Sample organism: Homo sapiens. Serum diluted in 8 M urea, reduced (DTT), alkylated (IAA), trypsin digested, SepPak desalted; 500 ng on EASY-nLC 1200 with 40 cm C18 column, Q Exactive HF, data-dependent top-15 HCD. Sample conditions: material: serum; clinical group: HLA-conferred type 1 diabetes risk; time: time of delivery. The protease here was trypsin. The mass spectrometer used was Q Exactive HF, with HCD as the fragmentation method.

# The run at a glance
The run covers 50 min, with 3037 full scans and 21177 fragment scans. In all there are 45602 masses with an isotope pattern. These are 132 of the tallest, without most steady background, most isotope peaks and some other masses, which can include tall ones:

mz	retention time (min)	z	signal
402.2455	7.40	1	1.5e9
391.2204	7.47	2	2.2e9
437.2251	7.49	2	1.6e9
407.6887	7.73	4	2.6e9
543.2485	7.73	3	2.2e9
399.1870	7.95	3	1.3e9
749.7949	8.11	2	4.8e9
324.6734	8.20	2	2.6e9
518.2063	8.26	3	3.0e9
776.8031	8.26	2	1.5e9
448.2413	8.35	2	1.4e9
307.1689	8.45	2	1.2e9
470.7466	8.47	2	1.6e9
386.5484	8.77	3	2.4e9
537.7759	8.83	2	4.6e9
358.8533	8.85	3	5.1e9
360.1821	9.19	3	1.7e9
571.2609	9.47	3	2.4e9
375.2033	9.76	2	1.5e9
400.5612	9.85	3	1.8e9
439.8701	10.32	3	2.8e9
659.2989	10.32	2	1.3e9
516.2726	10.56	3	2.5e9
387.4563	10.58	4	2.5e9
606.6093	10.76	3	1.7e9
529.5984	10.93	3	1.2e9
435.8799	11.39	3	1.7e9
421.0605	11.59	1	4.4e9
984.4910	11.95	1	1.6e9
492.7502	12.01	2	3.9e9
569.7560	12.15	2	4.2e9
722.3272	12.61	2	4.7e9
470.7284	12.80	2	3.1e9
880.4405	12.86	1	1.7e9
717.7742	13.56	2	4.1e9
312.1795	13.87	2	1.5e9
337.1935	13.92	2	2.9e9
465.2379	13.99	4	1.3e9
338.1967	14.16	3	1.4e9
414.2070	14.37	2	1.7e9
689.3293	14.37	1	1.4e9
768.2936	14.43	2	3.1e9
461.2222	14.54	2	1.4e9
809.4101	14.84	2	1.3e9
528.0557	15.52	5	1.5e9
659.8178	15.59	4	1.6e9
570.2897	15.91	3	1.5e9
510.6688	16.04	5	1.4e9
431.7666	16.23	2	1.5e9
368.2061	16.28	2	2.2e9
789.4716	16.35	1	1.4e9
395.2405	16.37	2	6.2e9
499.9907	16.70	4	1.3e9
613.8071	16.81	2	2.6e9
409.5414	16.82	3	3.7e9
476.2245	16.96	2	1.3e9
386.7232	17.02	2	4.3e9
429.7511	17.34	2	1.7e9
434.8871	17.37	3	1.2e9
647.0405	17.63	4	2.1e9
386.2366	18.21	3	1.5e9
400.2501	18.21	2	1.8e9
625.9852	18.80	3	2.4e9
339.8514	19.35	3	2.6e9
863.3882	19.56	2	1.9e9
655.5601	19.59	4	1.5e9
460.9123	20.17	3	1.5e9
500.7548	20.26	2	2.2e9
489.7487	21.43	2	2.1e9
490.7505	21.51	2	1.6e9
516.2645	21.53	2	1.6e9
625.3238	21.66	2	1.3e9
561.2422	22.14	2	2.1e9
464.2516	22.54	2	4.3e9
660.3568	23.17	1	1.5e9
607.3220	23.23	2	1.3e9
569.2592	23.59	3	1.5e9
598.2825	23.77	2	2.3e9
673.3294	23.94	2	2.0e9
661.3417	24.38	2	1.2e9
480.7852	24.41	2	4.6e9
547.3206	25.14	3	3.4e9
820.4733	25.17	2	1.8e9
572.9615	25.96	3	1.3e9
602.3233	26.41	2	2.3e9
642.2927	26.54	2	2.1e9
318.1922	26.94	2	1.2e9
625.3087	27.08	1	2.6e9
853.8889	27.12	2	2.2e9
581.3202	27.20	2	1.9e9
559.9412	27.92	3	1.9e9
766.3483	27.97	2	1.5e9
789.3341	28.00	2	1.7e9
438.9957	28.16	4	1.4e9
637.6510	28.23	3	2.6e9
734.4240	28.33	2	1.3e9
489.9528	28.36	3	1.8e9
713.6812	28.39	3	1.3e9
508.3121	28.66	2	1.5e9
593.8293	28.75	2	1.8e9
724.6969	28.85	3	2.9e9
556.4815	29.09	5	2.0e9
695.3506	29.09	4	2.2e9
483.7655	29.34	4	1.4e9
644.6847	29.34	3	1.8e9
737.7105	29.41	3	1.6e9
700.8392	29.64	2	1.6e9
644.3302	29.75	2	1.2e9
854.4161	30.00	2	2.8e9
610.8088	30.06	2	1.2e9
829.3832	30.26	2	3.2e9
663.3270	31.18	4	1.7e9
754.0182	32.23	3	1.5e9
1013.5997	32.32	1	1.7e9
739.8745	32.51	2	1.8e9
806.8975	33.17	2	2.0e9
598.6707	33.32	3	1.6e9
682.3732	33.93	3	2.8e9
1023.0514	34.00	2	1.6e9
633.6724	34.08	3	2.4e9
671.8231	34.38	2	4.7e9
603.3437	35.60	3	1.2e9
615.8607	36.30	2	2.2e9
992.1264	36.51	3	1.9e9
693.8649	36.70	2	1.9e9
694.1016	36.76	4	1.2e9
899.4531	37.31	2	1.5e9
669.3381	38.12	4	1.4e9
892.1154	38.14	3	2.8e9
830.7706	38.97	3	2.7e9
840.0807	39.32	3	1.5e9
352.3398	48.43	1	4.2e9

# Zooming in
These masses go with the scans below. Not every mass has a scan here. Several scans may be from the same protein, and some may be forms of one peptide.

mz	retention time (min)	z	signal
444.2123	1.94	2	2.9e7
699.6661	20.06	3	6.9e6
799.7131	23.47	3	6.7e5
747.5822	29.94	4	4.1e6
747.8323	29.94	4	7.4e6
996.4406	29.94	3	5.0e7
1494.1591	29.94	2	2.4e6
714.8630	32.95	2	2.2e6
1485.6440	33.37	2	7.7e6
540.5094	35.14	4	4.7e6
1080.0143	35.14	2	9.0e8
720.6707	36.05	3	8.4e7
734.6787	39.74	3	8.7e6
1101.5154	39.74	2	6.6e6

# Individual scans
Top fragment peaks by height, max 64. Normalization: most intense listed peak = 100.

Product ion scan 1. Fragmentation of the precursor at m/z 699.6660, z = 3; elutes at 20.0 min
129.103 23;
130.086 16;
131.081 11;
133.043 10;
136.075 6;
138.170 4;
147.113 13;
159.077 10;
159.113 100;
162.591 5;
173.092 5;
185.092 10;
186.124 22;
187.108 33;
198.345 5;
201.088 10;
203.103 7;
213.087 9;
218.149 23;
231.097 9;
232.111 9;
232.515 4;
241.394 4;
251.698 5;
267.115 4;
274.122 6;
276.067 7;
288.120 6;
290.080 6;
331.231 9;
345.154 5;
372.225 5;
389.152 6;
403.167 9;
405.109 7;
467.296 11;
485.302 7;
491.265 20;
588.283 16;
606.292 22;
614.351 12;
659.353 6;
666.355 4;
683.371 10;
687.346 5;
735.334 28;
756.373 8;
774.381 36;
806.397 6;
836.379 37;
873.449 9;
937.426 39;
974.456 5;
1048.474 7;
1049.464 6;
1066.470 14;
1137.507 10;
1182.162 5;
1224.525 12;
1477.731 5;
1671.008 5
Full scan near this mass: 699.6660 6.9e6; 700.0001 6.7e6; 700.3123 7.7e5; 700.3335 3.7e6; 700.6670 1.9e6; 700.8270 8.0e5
Candidate sequences:
1. SVGKIEC[Carbamidomethyl]VSAETTEDC[Carbamidomethyl]IAK: 99%
From: Serotransferrin (TF, P02787)
Annotated peaks: 159.113 -> a2, 937.426 -> y8, 836.379 -> y7, 774.381 -> b7, 187.108 -> b2, 735.334 -> y6, 129.103 -> y1-18, 218.149 -> y2, 186.124 -> internal GK, 606.292 -> y5, 491.265 -> y4, 130.086 -> y1-17, 588.283 -> y5-18, 1066.470 -> y9, 147.113 -> y1, 1224.525 -> y11, 614.351 -> b6, 131.081 -> internal SA-28, 467.296 -> b5-18, 201.088 -> internal AE, 133.043 -> Imm-C(cam), 159.077 -> internal SA, 185.092 -> internal TT-18, 1137.507 -> y10, 403.167 -> internal IEC[Carbamidomethyl], 331.231 -> y3, 873.449 -> b8, 213.087 -> internal ET-18, 231.097 -> internal ET, 756.373 -> b7-18, 203.103 -> internal TT, 405.109 -> internal EDC[Carbamidomethyl], 485.302 -> b5, 274.122 -> internal C[Carbamidomethyl]I, 288.120 -> internal SAE, 290.080 -> internal EC[Carbamidomethyl], 372.225 -> b4, 173.092 -> internal AE-28

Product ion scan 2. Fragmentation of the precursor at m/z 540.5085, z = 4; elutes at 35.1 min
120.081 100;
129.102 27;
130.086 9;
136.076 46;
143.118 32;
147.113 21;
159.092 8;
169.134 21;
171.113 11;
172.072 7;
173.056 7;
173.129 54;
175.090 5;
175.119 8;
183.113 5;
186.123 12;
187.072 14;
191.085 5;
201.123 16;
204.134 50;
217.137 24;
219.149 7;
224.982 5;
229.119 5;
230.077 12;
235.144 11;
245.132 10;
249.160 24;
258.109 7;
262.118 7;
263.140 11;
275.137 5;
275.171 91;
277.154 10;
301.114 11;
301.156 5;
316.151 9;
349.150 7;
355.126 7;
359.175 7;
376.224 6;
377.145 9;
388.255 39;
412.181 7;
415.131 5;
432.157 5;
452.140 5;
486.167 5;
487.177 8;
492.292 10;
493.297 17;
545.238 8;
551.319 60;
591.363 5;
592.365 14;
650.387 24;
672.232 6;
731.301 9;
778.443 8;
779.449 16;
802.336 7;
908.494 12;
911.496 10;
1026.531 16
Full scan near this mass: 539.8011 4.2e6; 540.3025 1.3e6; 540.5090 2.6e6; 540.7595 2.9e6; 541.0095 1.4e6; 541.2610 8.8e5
Candidate sequences:
1. IMNGEADAMSLDGGFVYIAGK: 99%
From: Serotransferrin (TF, P02787)
Annotated peaks: 120.081 -> Imm-F, 275.171 -> y3, 551.319 -> y5, 173.129 -> internal SL-28, 204.134 -> y2, 136.076 -> Imm-Y, 388.255 -> y4, 129.102 -> y1-18, 249.160 -> internal YI-28, 650.387 -> y6, 217.137 -> a2, 147.113 -> y1, 201.123 -> internal SL, 1026.531 -> y10, 187.072 -> internal GE, 186.123 -> y2-18, 230.077 -> internal DGG, 263.140 -> internal VY, 301.114 -> internal NGE, 235.144 -> internal VY-28, 277.154 -> internal YI, 245.132 -> b2, 911.496 -> y9, 130.086 -> y1-17, 377.145 -> internal DGGF, 731.301 -> b7, 316.151 -> internal SLD, 545.238 -> b5, 802.336 -> b8, 172.072 -> internal NG, 258.109 -> internal GEA, 173.056 -> internal DG, 359.175 -> b3, 262.118 -> internal GGF, 376.224 -> internal VYI, 229.119 -> internal LD, 432.157 -> internal MNGE, 183.113 -> internal SL-18

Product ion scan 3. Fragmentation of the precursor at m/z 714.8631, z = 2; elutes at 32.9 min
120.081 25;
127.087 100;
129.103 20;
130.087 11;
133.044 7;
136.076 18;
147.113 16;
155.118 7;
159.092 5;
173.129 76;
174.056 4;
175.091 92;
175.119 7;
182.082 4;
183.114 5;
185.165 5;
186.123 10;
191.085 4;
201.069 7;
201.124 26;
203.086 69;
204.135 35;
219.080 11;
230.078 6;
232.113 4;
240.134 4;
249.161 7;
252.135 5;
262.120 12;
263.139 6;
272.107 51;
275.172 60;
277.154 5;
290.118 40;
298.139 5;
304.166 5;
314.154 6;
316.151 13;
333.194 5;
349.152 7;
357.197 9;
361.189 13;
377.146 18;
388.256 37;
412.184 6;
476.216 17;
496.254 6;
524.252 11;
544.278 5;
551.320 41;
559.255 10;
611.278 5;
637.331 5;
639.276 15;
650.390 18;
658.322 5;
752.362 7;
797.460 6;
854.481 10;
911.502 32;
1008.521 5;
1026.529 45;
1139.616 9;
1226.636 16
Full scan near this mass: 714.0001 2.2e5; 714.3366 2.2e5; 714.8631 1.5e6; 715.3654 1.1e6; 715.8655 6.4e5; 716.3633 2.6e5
Compared with scan 2, the neutral mass is about 730.29 Da lighter. The peaks in common include scan 2's y1, y2, y3, y4, y5, y6, y9 and y10.
Candidate sequences:
1. AMSLDGGFVYIAGK: 99%
From: Serotransferrin (TF, P02787)
Annotated peaks: 175.091 -> a2, 173.129 -> internal SL-28, 203.086 -> b2, 275.172 -> y3, 272.107 -> b3-18, 1026.529 -> y10, 551.320 -> y5, 290.118 -> b3, 388.256 -> y4, 204.135 -> y2, 911.502 -> y9, 201.124 -> internal SL, 120.081 -> Imm-F, 129.103 -> y1-18, 136.076 -> Imm-Y, 377.146 -> internal DGGF, 650.390 -> y6, 1226.636 -> y12, 147.113 -> y1, 361.189 -> internal GGFV, 316.151 -> internal SLD, 262.120 -> a3, 130.087 -> y1-17, 219.080 -> internal MS, 854.481 -> y8, 186.123 -> y2-18, 1139.616 -> y11, 201.069 -> internal MS-18, 249.161 -> internal YI-28, 263.139 -> internal VY, 230.078 -> internal DGG, 797.460 -> y7, 304.166 -> internal GFV, 298.139 -> internal SLD-18, 277.154 -> internal YI, 1008.521 -> y10-18, 183.114 -> internal SL-18, 191.085 -> internal MS-28

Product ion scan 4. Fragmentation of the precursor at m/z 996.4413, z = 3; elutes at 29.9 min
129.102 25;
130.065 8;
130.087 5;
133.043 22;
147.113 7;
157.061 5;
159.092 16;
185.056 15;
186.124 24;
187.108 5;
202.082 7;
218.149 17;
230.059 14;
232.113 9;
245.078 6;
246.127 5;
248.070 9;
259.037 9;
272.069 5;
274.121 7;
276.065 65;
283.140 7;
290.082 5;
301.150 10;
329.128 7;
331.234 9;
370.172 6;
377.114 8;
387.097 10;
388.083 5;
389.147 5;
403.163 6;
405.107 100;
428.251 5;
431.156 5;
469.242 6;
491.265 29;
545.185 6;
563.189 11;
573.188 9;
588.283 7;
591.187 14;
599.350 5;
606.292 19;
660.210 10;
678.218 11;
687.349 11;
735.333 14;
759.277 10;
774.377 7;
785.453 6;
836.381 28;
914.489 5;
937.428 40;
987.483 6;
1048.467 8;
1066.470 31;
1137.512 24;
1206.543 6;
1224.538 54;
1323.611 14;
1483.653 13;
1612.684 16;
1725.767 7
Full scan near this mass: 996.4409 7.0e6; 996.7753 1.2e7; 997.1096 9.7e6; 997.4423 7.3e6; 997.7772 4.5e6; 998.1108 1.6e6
Compared with scan 1, the neutral mass is about 890.33 Da heavier. The peaks in common include scan 1's y4, y5, y6, y7, y8, y9, y10 and y11.
Candidate sequences:
1. C[Carbamidomethyl]DEWSVNSVGKIEC[Carbamidomethyl]VSAETTEDC[Carbamidomethyl]IAK: 99%
From: Serotransferrin (TF, P02787)
Annotated peaks: 405.107 -> b3, 276.065 -> b2, 1224.538 -> y11, 937.428 -> y8, 1066.470 -> y9, 491.265 -> y4, 836.381 -> y7, 129.102 -> y1-18, 186.124 -> internal GK, 1137.512 -> y10, 133.043 -> a1, 606.292 -> y5, 218.149 -> y2, 1612.684 -> y14, 159.092 -> Imm-W, 591.187 -> b4, 735.333 -> y6, 1323.611 -> y12, 1483.653 -> y13, 563.189 -> a4, 678.218 -> b5, 660.210 -> b5-18, 387.097 -> b3-18, 759.277 -> b6-18, 301.150 -> internal SVN, 248.070 -> a2, 331.234 -> y3, 377.114 -> a3, 1048.467 -> y9-18, 588.283 -> y5-18, 202.082 -> internal NS, 147.113 -> y1, 274.121 -> internal WS, 283.140 -> internal SVN-18, 1725.767 -> y15, 403.163 -> internal EWS, 245.078 -> internal DE, 130.087 -> y1-17, 187.108 -> internal SV, 290.082 -> internal EC[Carbamidomethyl], 431.156 -> internal DEW, 428.251 -> internal GKIE, 272.069 -> internal EC[Carbamidomethyl]-18, 389.147 -> internal EC[Carbamidomethyl]V

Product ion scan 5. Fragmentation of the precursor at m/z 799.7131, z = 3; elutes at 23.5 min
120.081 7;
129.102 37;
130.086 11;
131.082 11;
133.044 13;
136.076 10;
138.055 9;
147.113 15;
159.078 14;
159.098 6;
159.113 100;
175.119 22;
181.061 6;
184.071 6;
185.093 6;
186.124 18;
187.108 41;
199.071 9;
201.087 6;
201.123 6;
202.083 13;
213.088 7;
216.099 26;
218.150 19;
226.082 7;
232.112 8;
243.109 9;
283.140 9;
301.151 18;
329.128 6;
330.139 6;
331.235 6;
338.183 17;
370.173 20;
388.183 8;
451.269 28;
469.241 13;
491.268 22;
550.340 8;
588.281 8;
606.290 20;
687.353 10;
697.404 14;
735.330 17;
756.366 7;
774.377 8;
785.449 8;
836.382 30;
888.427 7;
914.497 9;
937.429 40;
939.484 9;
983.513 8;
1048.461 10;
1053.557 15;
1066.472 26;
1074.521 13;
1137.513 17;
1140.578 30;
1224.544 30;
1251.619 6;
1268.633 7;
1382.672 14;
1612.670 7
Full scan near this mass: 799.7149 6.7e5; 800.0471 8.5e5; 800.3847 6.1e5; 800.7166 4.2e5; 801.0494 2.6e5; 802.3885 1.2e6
Relative to scan 1, this peptide measures about 300.14 Da heavier. Shared peaks include that scan's y4, y5, y6, y7, y8, y9, y10 and y11. Shifted by that mass: scan 1's b5 to 785.449 (b8 here), b6 to 914.497 (b9 here), b7 to 1074.521 (b10 here).
Candidate sequences:
1. SVNSVGKIEC[Carbamidomethyl]VSAETTEDC[Carbamidomethyl]IAK: 99%
From: Serotransferrin (TF, P02787)
Annotated peaks: 159.113 -> a2, 187.108 -> b2, 937.429 -> y8, 129.102 -> y1-18, 1224.544 -> y11, 836.382 -> y7, 1066.472 -> y9, 491.268 -> y4, 370.173 -> b4-18, 606.290 -> y5, 218.150 -> y2, 186.124 -> internal GK, 301.151 -> b3, 735.330 -> y6, 1137.513 -> y10, 147.113 -> y1, 159.078 -> internal SA, 133.044 -> Imm-C(cam), 202.083 -> internal NS, 469.241 -> b5-18, 1074.521 -> b10, 131.082 -> internal SA-28, 130.086 -> y1-17, 1048.461 -> y9-18, 283.140 -> b3-18, 914.497 -> b9, 588.281 -> y5-18, 785.449 -> b8, 388.183 -> b4, 1612.670 -> y14, 184.071 -> internal NS-18, 201.123 -> y2-17, 331.235 -> y3, 201.087 -> internal AE

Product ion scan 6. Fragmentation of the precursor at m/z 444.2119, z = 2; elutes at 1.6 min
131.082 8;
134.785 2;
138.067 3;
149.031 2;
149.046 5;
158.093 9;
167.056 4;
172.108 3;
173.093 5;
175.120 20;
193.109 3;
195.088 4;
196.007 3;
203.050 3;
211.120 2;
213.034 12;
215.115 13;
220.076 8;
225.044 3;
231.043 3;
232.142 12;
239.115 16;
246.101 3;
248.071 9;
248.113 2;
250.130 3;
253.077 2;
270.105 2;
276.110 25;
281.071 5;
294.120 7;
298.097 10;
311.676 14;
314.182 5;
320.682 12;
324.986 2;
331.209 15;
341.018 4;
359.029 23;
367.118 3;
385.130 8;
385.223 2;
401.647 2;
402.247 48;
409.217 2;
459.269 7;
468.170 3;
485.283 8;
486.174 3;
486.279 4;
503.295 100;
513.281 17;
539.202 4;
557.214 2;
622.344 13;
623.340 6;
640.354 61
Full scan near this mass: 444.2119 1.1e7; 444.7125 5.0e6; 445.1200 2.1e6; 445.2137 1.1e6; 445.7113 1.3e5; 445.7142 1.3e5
Candidate sequences:
1. SC[Carbamidomethyl]HTAVGR: 99%
From: Serotransferrin (TF, P02787)
Annotated peaks: 503.295 -> y5, 640.354 -> y6, 402.247 -> y4, 175.120 -> y1, 239.115 -> internal HT, 331.209 -> y3, 311.676 -> y6-18^2, 215.115 -> y2-17, 622.344 -> y6-18, 232.142 -> y2, 320.682 -> y6^2, 298.097 -> internal C[Carbamidomethyl]H, 158.093 -> y1-17, 248.071 -> b2, 485.283 -> y5-18, 385.130 -> b3, 220.076 -> a2, 173.093 -> internal TA, 314.182 -> y3-17, 539.202 -> b5-18, 367.118 -> b3-18, 486.174 -> b4, 468.170 -> b4-18, 557.214 -> b5, 211.120 -> internal HT-28, 270.105 -> b5-18^2, 385.223 -> y4-17

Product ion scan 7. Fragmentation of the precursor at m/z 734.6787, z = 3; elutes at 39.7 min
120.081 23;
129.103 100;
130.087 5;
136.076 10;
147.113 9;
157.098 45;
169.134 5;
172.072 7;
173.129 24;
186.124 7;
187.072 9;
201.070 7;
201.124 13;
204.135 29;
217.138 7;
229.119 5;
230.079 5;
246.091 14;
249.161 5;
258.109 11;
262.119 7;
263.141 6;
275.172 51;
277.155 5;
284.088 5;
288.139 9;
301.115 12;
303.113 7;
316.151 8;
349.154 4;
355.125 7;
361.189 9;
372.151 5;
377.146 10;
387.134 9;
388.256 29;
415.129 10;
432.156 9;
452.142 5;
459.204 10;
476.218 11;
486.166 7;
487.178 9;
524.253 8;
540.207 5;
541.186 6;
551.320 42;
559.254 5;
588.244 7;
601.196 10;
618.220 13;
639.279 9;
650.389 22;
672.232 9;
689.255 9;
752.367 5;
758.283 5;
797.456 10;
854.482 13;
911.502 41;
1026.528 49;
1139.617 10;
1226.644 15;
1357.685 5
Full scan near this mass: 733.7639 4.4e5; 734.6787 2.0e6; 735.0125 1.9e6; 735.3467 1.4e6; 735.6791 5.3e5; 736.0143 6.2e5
Against scan 2, the neutral mass is about 43.01 Da heavier. Recurring here: scan 2's y1, y2, y3, y4, y5, y6, y9 and y10. Shifted by that mass: scan 2's b2 to 288.139, b5 to 588.244.
Candidate sequences:
1. [Carbamyl]-IMNGEADAMSLDGGFVYIAGK: 85%
From: Serotransferrin (TF, P02787)
Annotated peaks: 129.103 -> a1, 275.172 -> y3, 1026.528 -> y10, 157.098 -> b1, 551.320 -> y5, 911.502 -> y9, 204.135 -> y2, 388.256 -> y4, 173.129 -> internal SL-28, 120.081 -> Imm-F, 650.389 -> y6, 1226.644 -> y12, 246.091 -> internal MN, 854.482 -> y8, 201.124 -> internal SL, 301.115 -> internal NGE, 258.109 -> internal GEA, 377.146 -> internal DGGF, 459.204 -> b4, 1139.617 -> y11, 797.456 -> y7, 136.076 -> Imm-Y, 361.189 -> internal GGFV, 147.113 -> y1, 432.156 -> internal MNGE, 288.139 -> b2, 187.072 -> internal GE, 316.151 -> internal SLD, 262.119 -> internal GGF, 303.113 -> internal MNG, 172.072 -> internal NG, 588.244 -> b5, 186.124 -> y2-18, 263.141 -> internal VY, 1357.685 -> y13, 130.087 -> y1-17, 249.161 -> internal YI-28, 372.151 -> internal NGEA, 230.079 -> internal DGG, 229.119 -> internal LD, 277.155 -> internal YI

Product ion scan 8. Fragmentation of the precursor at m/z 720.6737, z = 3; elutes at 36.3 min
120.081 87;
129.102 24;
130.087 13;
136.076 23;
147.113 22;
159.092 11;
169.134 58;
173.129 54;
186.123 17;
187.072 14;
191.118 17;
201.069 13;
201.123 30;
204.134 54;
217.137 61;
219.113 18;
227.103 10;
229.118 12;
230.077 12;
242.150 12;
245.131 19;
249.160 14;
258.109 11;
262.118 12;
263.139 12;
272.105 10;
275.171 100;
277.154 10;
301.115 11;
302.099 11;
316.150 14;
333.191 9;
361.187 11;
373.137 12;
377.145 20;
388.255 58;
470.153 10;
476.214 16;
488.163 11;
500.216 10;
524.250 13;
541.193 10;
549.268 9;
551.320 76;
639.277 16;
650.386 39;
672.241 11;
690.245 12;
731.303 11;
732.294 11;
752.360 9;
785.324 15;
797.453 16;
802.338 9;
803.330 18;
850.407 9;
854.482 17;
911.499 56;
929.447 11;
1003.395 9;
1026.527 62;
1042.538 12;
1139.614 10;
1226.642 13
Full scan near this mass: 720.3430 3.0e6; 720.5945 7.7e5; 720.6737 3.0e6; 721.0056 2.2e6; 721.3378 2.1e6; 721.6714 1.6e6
Relative to scan 2, this peptide measures about 0.99 Da heavier. Recurring here: that scan's y1, y2, y3, y4, y5, y6, y9 and y10. Moved by the same mass: scan 2's b7 to 732.294, b8 to 803.330.
Candidate sequences:
1. IMN[Deamidated]GEADAMSLDGGFVYIAGK: 80%
2. IMNGEADAMSLDGGFVYIAGK picked at isotope +1: 5%
From: Serotransferrin (TF, P02787)
Annotated peaks (top candidate): 275.171 -> y3, 120.081 -> Imm-F, 551.320 -> y5, 1026.527 -> y10, 217.137 -> a2, 388.255 -> y4, 911.499 -> y9, 173.129 -> internal SL-28, 204.134 -> y2, 650.386 -> y6, 201.123 -> internal SL, 129.102 -> y1-18, 136.076 -> Imm-Y, 147.113 -> y1, 377.145 -> internal DGGF, 245.131 -> b2, 803.330 -> b8, 854.482 -> y8, 186.123 -> y2-18, 797.453 -> y7, 785.324 -> b8-18, 316.150 -> internal SLD, 187.072 -> internal GE, 249.160 -> internal YI-28, 130.087 -> y1-17, 1226.642 -> y12, 263.139 -> internal VY, 262.118 -> internal GGF, 373.137 -> internal N[Deamidated]GEA, 230.077 -> internal DGG, 229.118 -> internal LD, 242.150 -> internal IAG, 361.187 -> internal GGFV, 732.294 -> b7, 258.109 -> internal GEA, 302.099 -> internal N[Deamidated]GE, 1139.614 -> y11, 277.154 -> internal YI, 1003.395 -> b10-18

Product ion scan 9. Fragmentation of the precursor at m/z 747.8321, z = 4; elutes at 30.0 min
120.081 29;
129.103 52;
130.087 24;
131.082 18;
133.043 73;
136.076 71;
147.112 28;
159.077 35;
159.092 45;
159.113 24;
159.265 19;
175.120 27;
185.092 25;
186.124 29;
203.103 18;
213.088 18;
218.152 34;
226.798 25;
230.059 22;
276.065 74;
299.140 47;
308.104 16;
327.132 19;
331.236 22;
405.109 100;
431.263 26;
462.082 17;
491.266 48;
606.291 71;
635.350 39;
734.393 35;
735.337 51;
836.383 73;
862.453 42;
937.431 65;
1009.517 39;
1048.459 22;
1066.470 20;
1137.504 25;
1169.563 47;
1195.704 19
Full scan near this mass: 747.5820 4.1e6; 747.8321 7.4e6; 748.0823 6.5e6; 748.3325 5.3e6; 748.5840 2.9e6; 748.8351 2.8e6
Candidate sequences:
1. C[Carbamidomethyl]DEWSVNSVGKIEC[Carbamidomethyl]VSAETTEDC[Carbamidomethyl]IAK picked at isotope +1: 90%
From: Serotransferrin (TF, P02787)
Annotated peaks: 405.109 -> b3, 276.065 -> b2, 133.043 -> a1, 836.383 -> y7, 606.291 -> y5, 937.431 -> y8, 129.103 -> y1-18, 735.337 -> y6, 491.266 -> y4, 159.092 -> Imm-W, 159.077 -> internal SA, 218.152 -> y2, 186.124 -> internal GK, 147.112 -> y1, 185.092 -> internal TT-18, 1137.504 -> y10, 130.087 -> y1-17, 1048.459 -> y9-18, 331.236 -> y3, 1066.470 -> y9, 131.082 -> internal SA-28, 203.103 -> internal TT

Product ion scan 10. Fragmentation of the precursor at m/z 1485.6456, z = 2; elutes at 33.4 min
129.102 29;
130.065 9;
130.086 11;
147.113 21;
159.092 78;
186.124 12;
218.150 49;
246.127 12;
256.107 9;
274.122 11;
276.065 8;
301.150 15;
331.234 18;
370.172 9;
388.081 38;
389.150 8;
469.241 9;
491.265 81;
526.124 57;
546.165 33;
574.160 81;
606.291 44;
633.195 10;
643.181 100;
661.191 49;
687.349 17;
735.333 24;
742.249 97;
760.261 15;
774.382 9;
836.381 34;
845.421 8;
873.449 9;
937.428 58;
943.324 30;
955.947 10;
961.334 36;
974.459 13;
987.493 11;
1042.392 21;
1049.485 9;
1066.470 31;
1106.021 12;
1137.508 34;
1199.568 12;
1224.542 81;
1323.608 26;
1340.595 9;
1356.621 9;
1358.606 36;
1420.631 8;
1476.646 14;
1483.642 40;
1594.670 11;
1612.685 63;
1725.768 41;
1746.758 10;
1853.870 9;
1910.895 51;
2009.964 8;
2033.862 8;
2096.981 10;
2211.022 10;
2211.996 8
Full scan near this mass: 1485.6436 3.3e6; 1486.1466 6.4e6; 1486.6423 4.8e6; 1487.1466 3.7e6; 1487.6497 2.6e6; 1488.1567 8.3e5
Relative to scan 4, this peptide measures about 17.03 Da lighter. Recurring here: scan 4's y8, y9, y10, y11, y12, y13, y14 and y15. Shifted by that mass: scan 4's b3 to 388.081, b4 to 574.160, b5 to 661.191.
Candidate sequences:
1. C[Pyro-carbamidomethyl]DEWSVNSVGKIEC[Carbamidomethyl]VSAETTEDC[Carbamidomethyl]IAK: 70%
From: Serotransferrin (TF, P02787), if the peptide is right
Annotated peaks: 643.181 -> b5-18, 742.249 -> b6-18, 491.265 -> y4, 574.160 -> b4, 1224.542 -> y11, 159.092 -> Imm-W, 1612.685 -> y14, 937.428 -> y8, 1910.895 -> y17, 661.191 -> b5, 218.150 -> y2, 606.291 -> y5, 1725.768 -> y15, 1483.642 -> y13, 388.081 -> b3, 1358.606 -> b12, 961.334 -> b8, 1137.508 -> y10, 836.381 -> y7, 546.165 -> a4, 1066.470 -> y9, 943.324 -> b8-18, 129.102 -> y1-18, 1323.608 -> y12, 735.333 -> y6, 147.113 -> y1, 1042.392 -> b9-18, 331.234 -> y3, 760.261 -> b6, 301.150 -> internal SVN, 1476.646 -> precursor-18^2, 186.124 -> internal GK, 1106.021 -> y20^2, 246.127 -> internal C[Carbamidomethyl]I-28, 130.086 -> y1-17, 274.122 -> internal C[Carbamidomethyl]I, 1594.670 -> y14-18, 2211.022 -> y20, 955.947 -> y17^2, 633.195 -> a5, 1746.758 -> b15, 2096.981 -> y19, 1340.595 -> b12-18, 1853.870 -> y16, 1356.621 -> y24^2, 276.065 -> internal DC[Carbamidomethyl], 2009.964 -> y18, 2033.862 -> b18, 389.150 -> internal EC[Carbamidomethyl]V

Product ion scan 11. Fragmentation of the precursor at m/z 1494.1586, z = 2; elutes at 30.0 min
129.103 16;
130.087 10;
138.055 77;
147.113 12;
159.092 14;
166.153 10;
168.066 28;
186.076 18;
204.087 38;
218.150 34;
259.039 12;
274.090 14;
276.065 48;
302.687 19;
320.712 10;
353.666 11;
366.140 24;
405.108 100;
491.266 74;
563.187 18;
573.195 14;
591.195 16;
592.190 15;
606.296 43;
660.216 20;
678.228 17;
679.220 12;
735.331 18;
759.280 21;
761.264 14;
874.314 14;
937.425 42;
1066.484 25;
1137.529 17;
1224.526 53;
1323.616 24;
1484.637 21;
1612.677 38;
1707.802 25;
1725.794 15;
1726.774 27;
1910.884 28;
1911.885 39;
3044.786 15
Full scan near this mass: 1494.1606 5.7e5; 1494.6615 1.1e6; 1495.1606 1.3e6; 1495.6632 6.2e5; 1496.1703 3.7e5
The same neutral mass as scan 4, in a different charge state and at about the same time. Recurring here: that scan's y6, y8, y9, y10, y11, y12, y14 and y15.
Candidate sequences:
1. C[Carbamidomethyl]DEWSVNSVGKIEC[Carbamidomethyl]VSAETTEDC[Carbamidomethyl]IAK: 99%
From: Serotransferrin (TF, P02787)
Annotated peaks: 405.108 -> b3, 491.266 -> y4, 1224.526 -> y11, 276.065 -> b2, 606.296 -> y5, 937.425 -> y8, 1911.885 -> y17 M+1, 1612.677 -> y14, 218.150 -> y2, 1910.884 -> y17, 1066.484 -> y9, 1323.616 -> y12, 759.280 -> b6-18, 660.216 -> b5-18, 735.331 -> y6, 1137.529 -> y10, 678.228 -> b5, 591.195 -> b4, 129.103 -> y1-18, 1725.794 -> y15, 874.314 -> b7-17, 159.092 -> Imm-W, 147.113 -> y1, 130.087 -> y1-17

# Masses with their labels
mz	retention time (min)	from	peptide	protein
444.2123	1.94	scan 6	SC[Carbamidomethyl]HTAVGR	TF
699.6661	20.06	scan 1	SVGKIEC[Carbamidomethyl]VSAETTEDC[Carbamidomethyl]IAK	TF
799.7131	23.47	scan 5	SVNSVGKIEC[Carbamidomethyl]VSAETTEDC[Carbamidomethyl]IAK	TF
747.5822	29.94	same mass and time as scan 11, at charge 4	C[Carbamidomethyl]DEWSVNSVGKIEC[Carbamidomethyl]VSAETTEDC[Carbamidomethyl]IAK	TF
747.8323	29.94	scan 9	C[Carbamidomethyl]DEWSVNSVGKIEC[Carbamidomethyl]VSAETTEDC[Carbamidomethyl]IAK picked at isotope +1	TF
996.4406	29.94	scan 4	C[Carbamidomethyl]DEWSVNSVGKIEC[Carbamidomethyl]VSAETTEDC[Carbamidomethyl]IAK	TF
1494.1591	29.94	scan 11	C[Carbamidomethyl]DEWSVNSVGKIEC[Carbamidomethyl]VSAETTEDC[Carbamidomethyl]IAK	TF
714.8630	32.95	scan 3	AMSLDGGFVYIAGK	TF
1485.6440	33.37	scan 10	C[Pyro-carbamidomethyl]DEWSVNSVGKIEC[Carbamidomethyl]VSAETTEDC[Carbamidomethyl]IAK (uncertain)	TF, if the peptide is right
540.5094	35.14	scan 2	IMNGEADAMSLDGGFVYIAGK	TF
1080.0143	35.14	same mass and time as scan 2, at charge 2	IMNGEADAMSLDGGFVYIAGK	TF
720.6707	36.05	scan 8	IMN[Deamidated]GEADAMSLDGGFVYIAGK (uncertain)	TF
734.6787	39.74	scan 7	[Carbamyl]-IMNGEADAMSLDGGFVYIAGK	TF
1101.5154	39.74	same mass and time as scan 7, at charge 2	[Carbamyl]-IMNGEADAMSLDGGFVYIAGK	TF

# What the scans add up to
- Scans 1, 2, 3, 4, 5, 6, 7, 8, 9 and 11: 6 peptides of Serotransferrin (TF, P02787). These scans cover residues 374-420 and 468-475 of its 698 residues. Scan 10 may belong here too.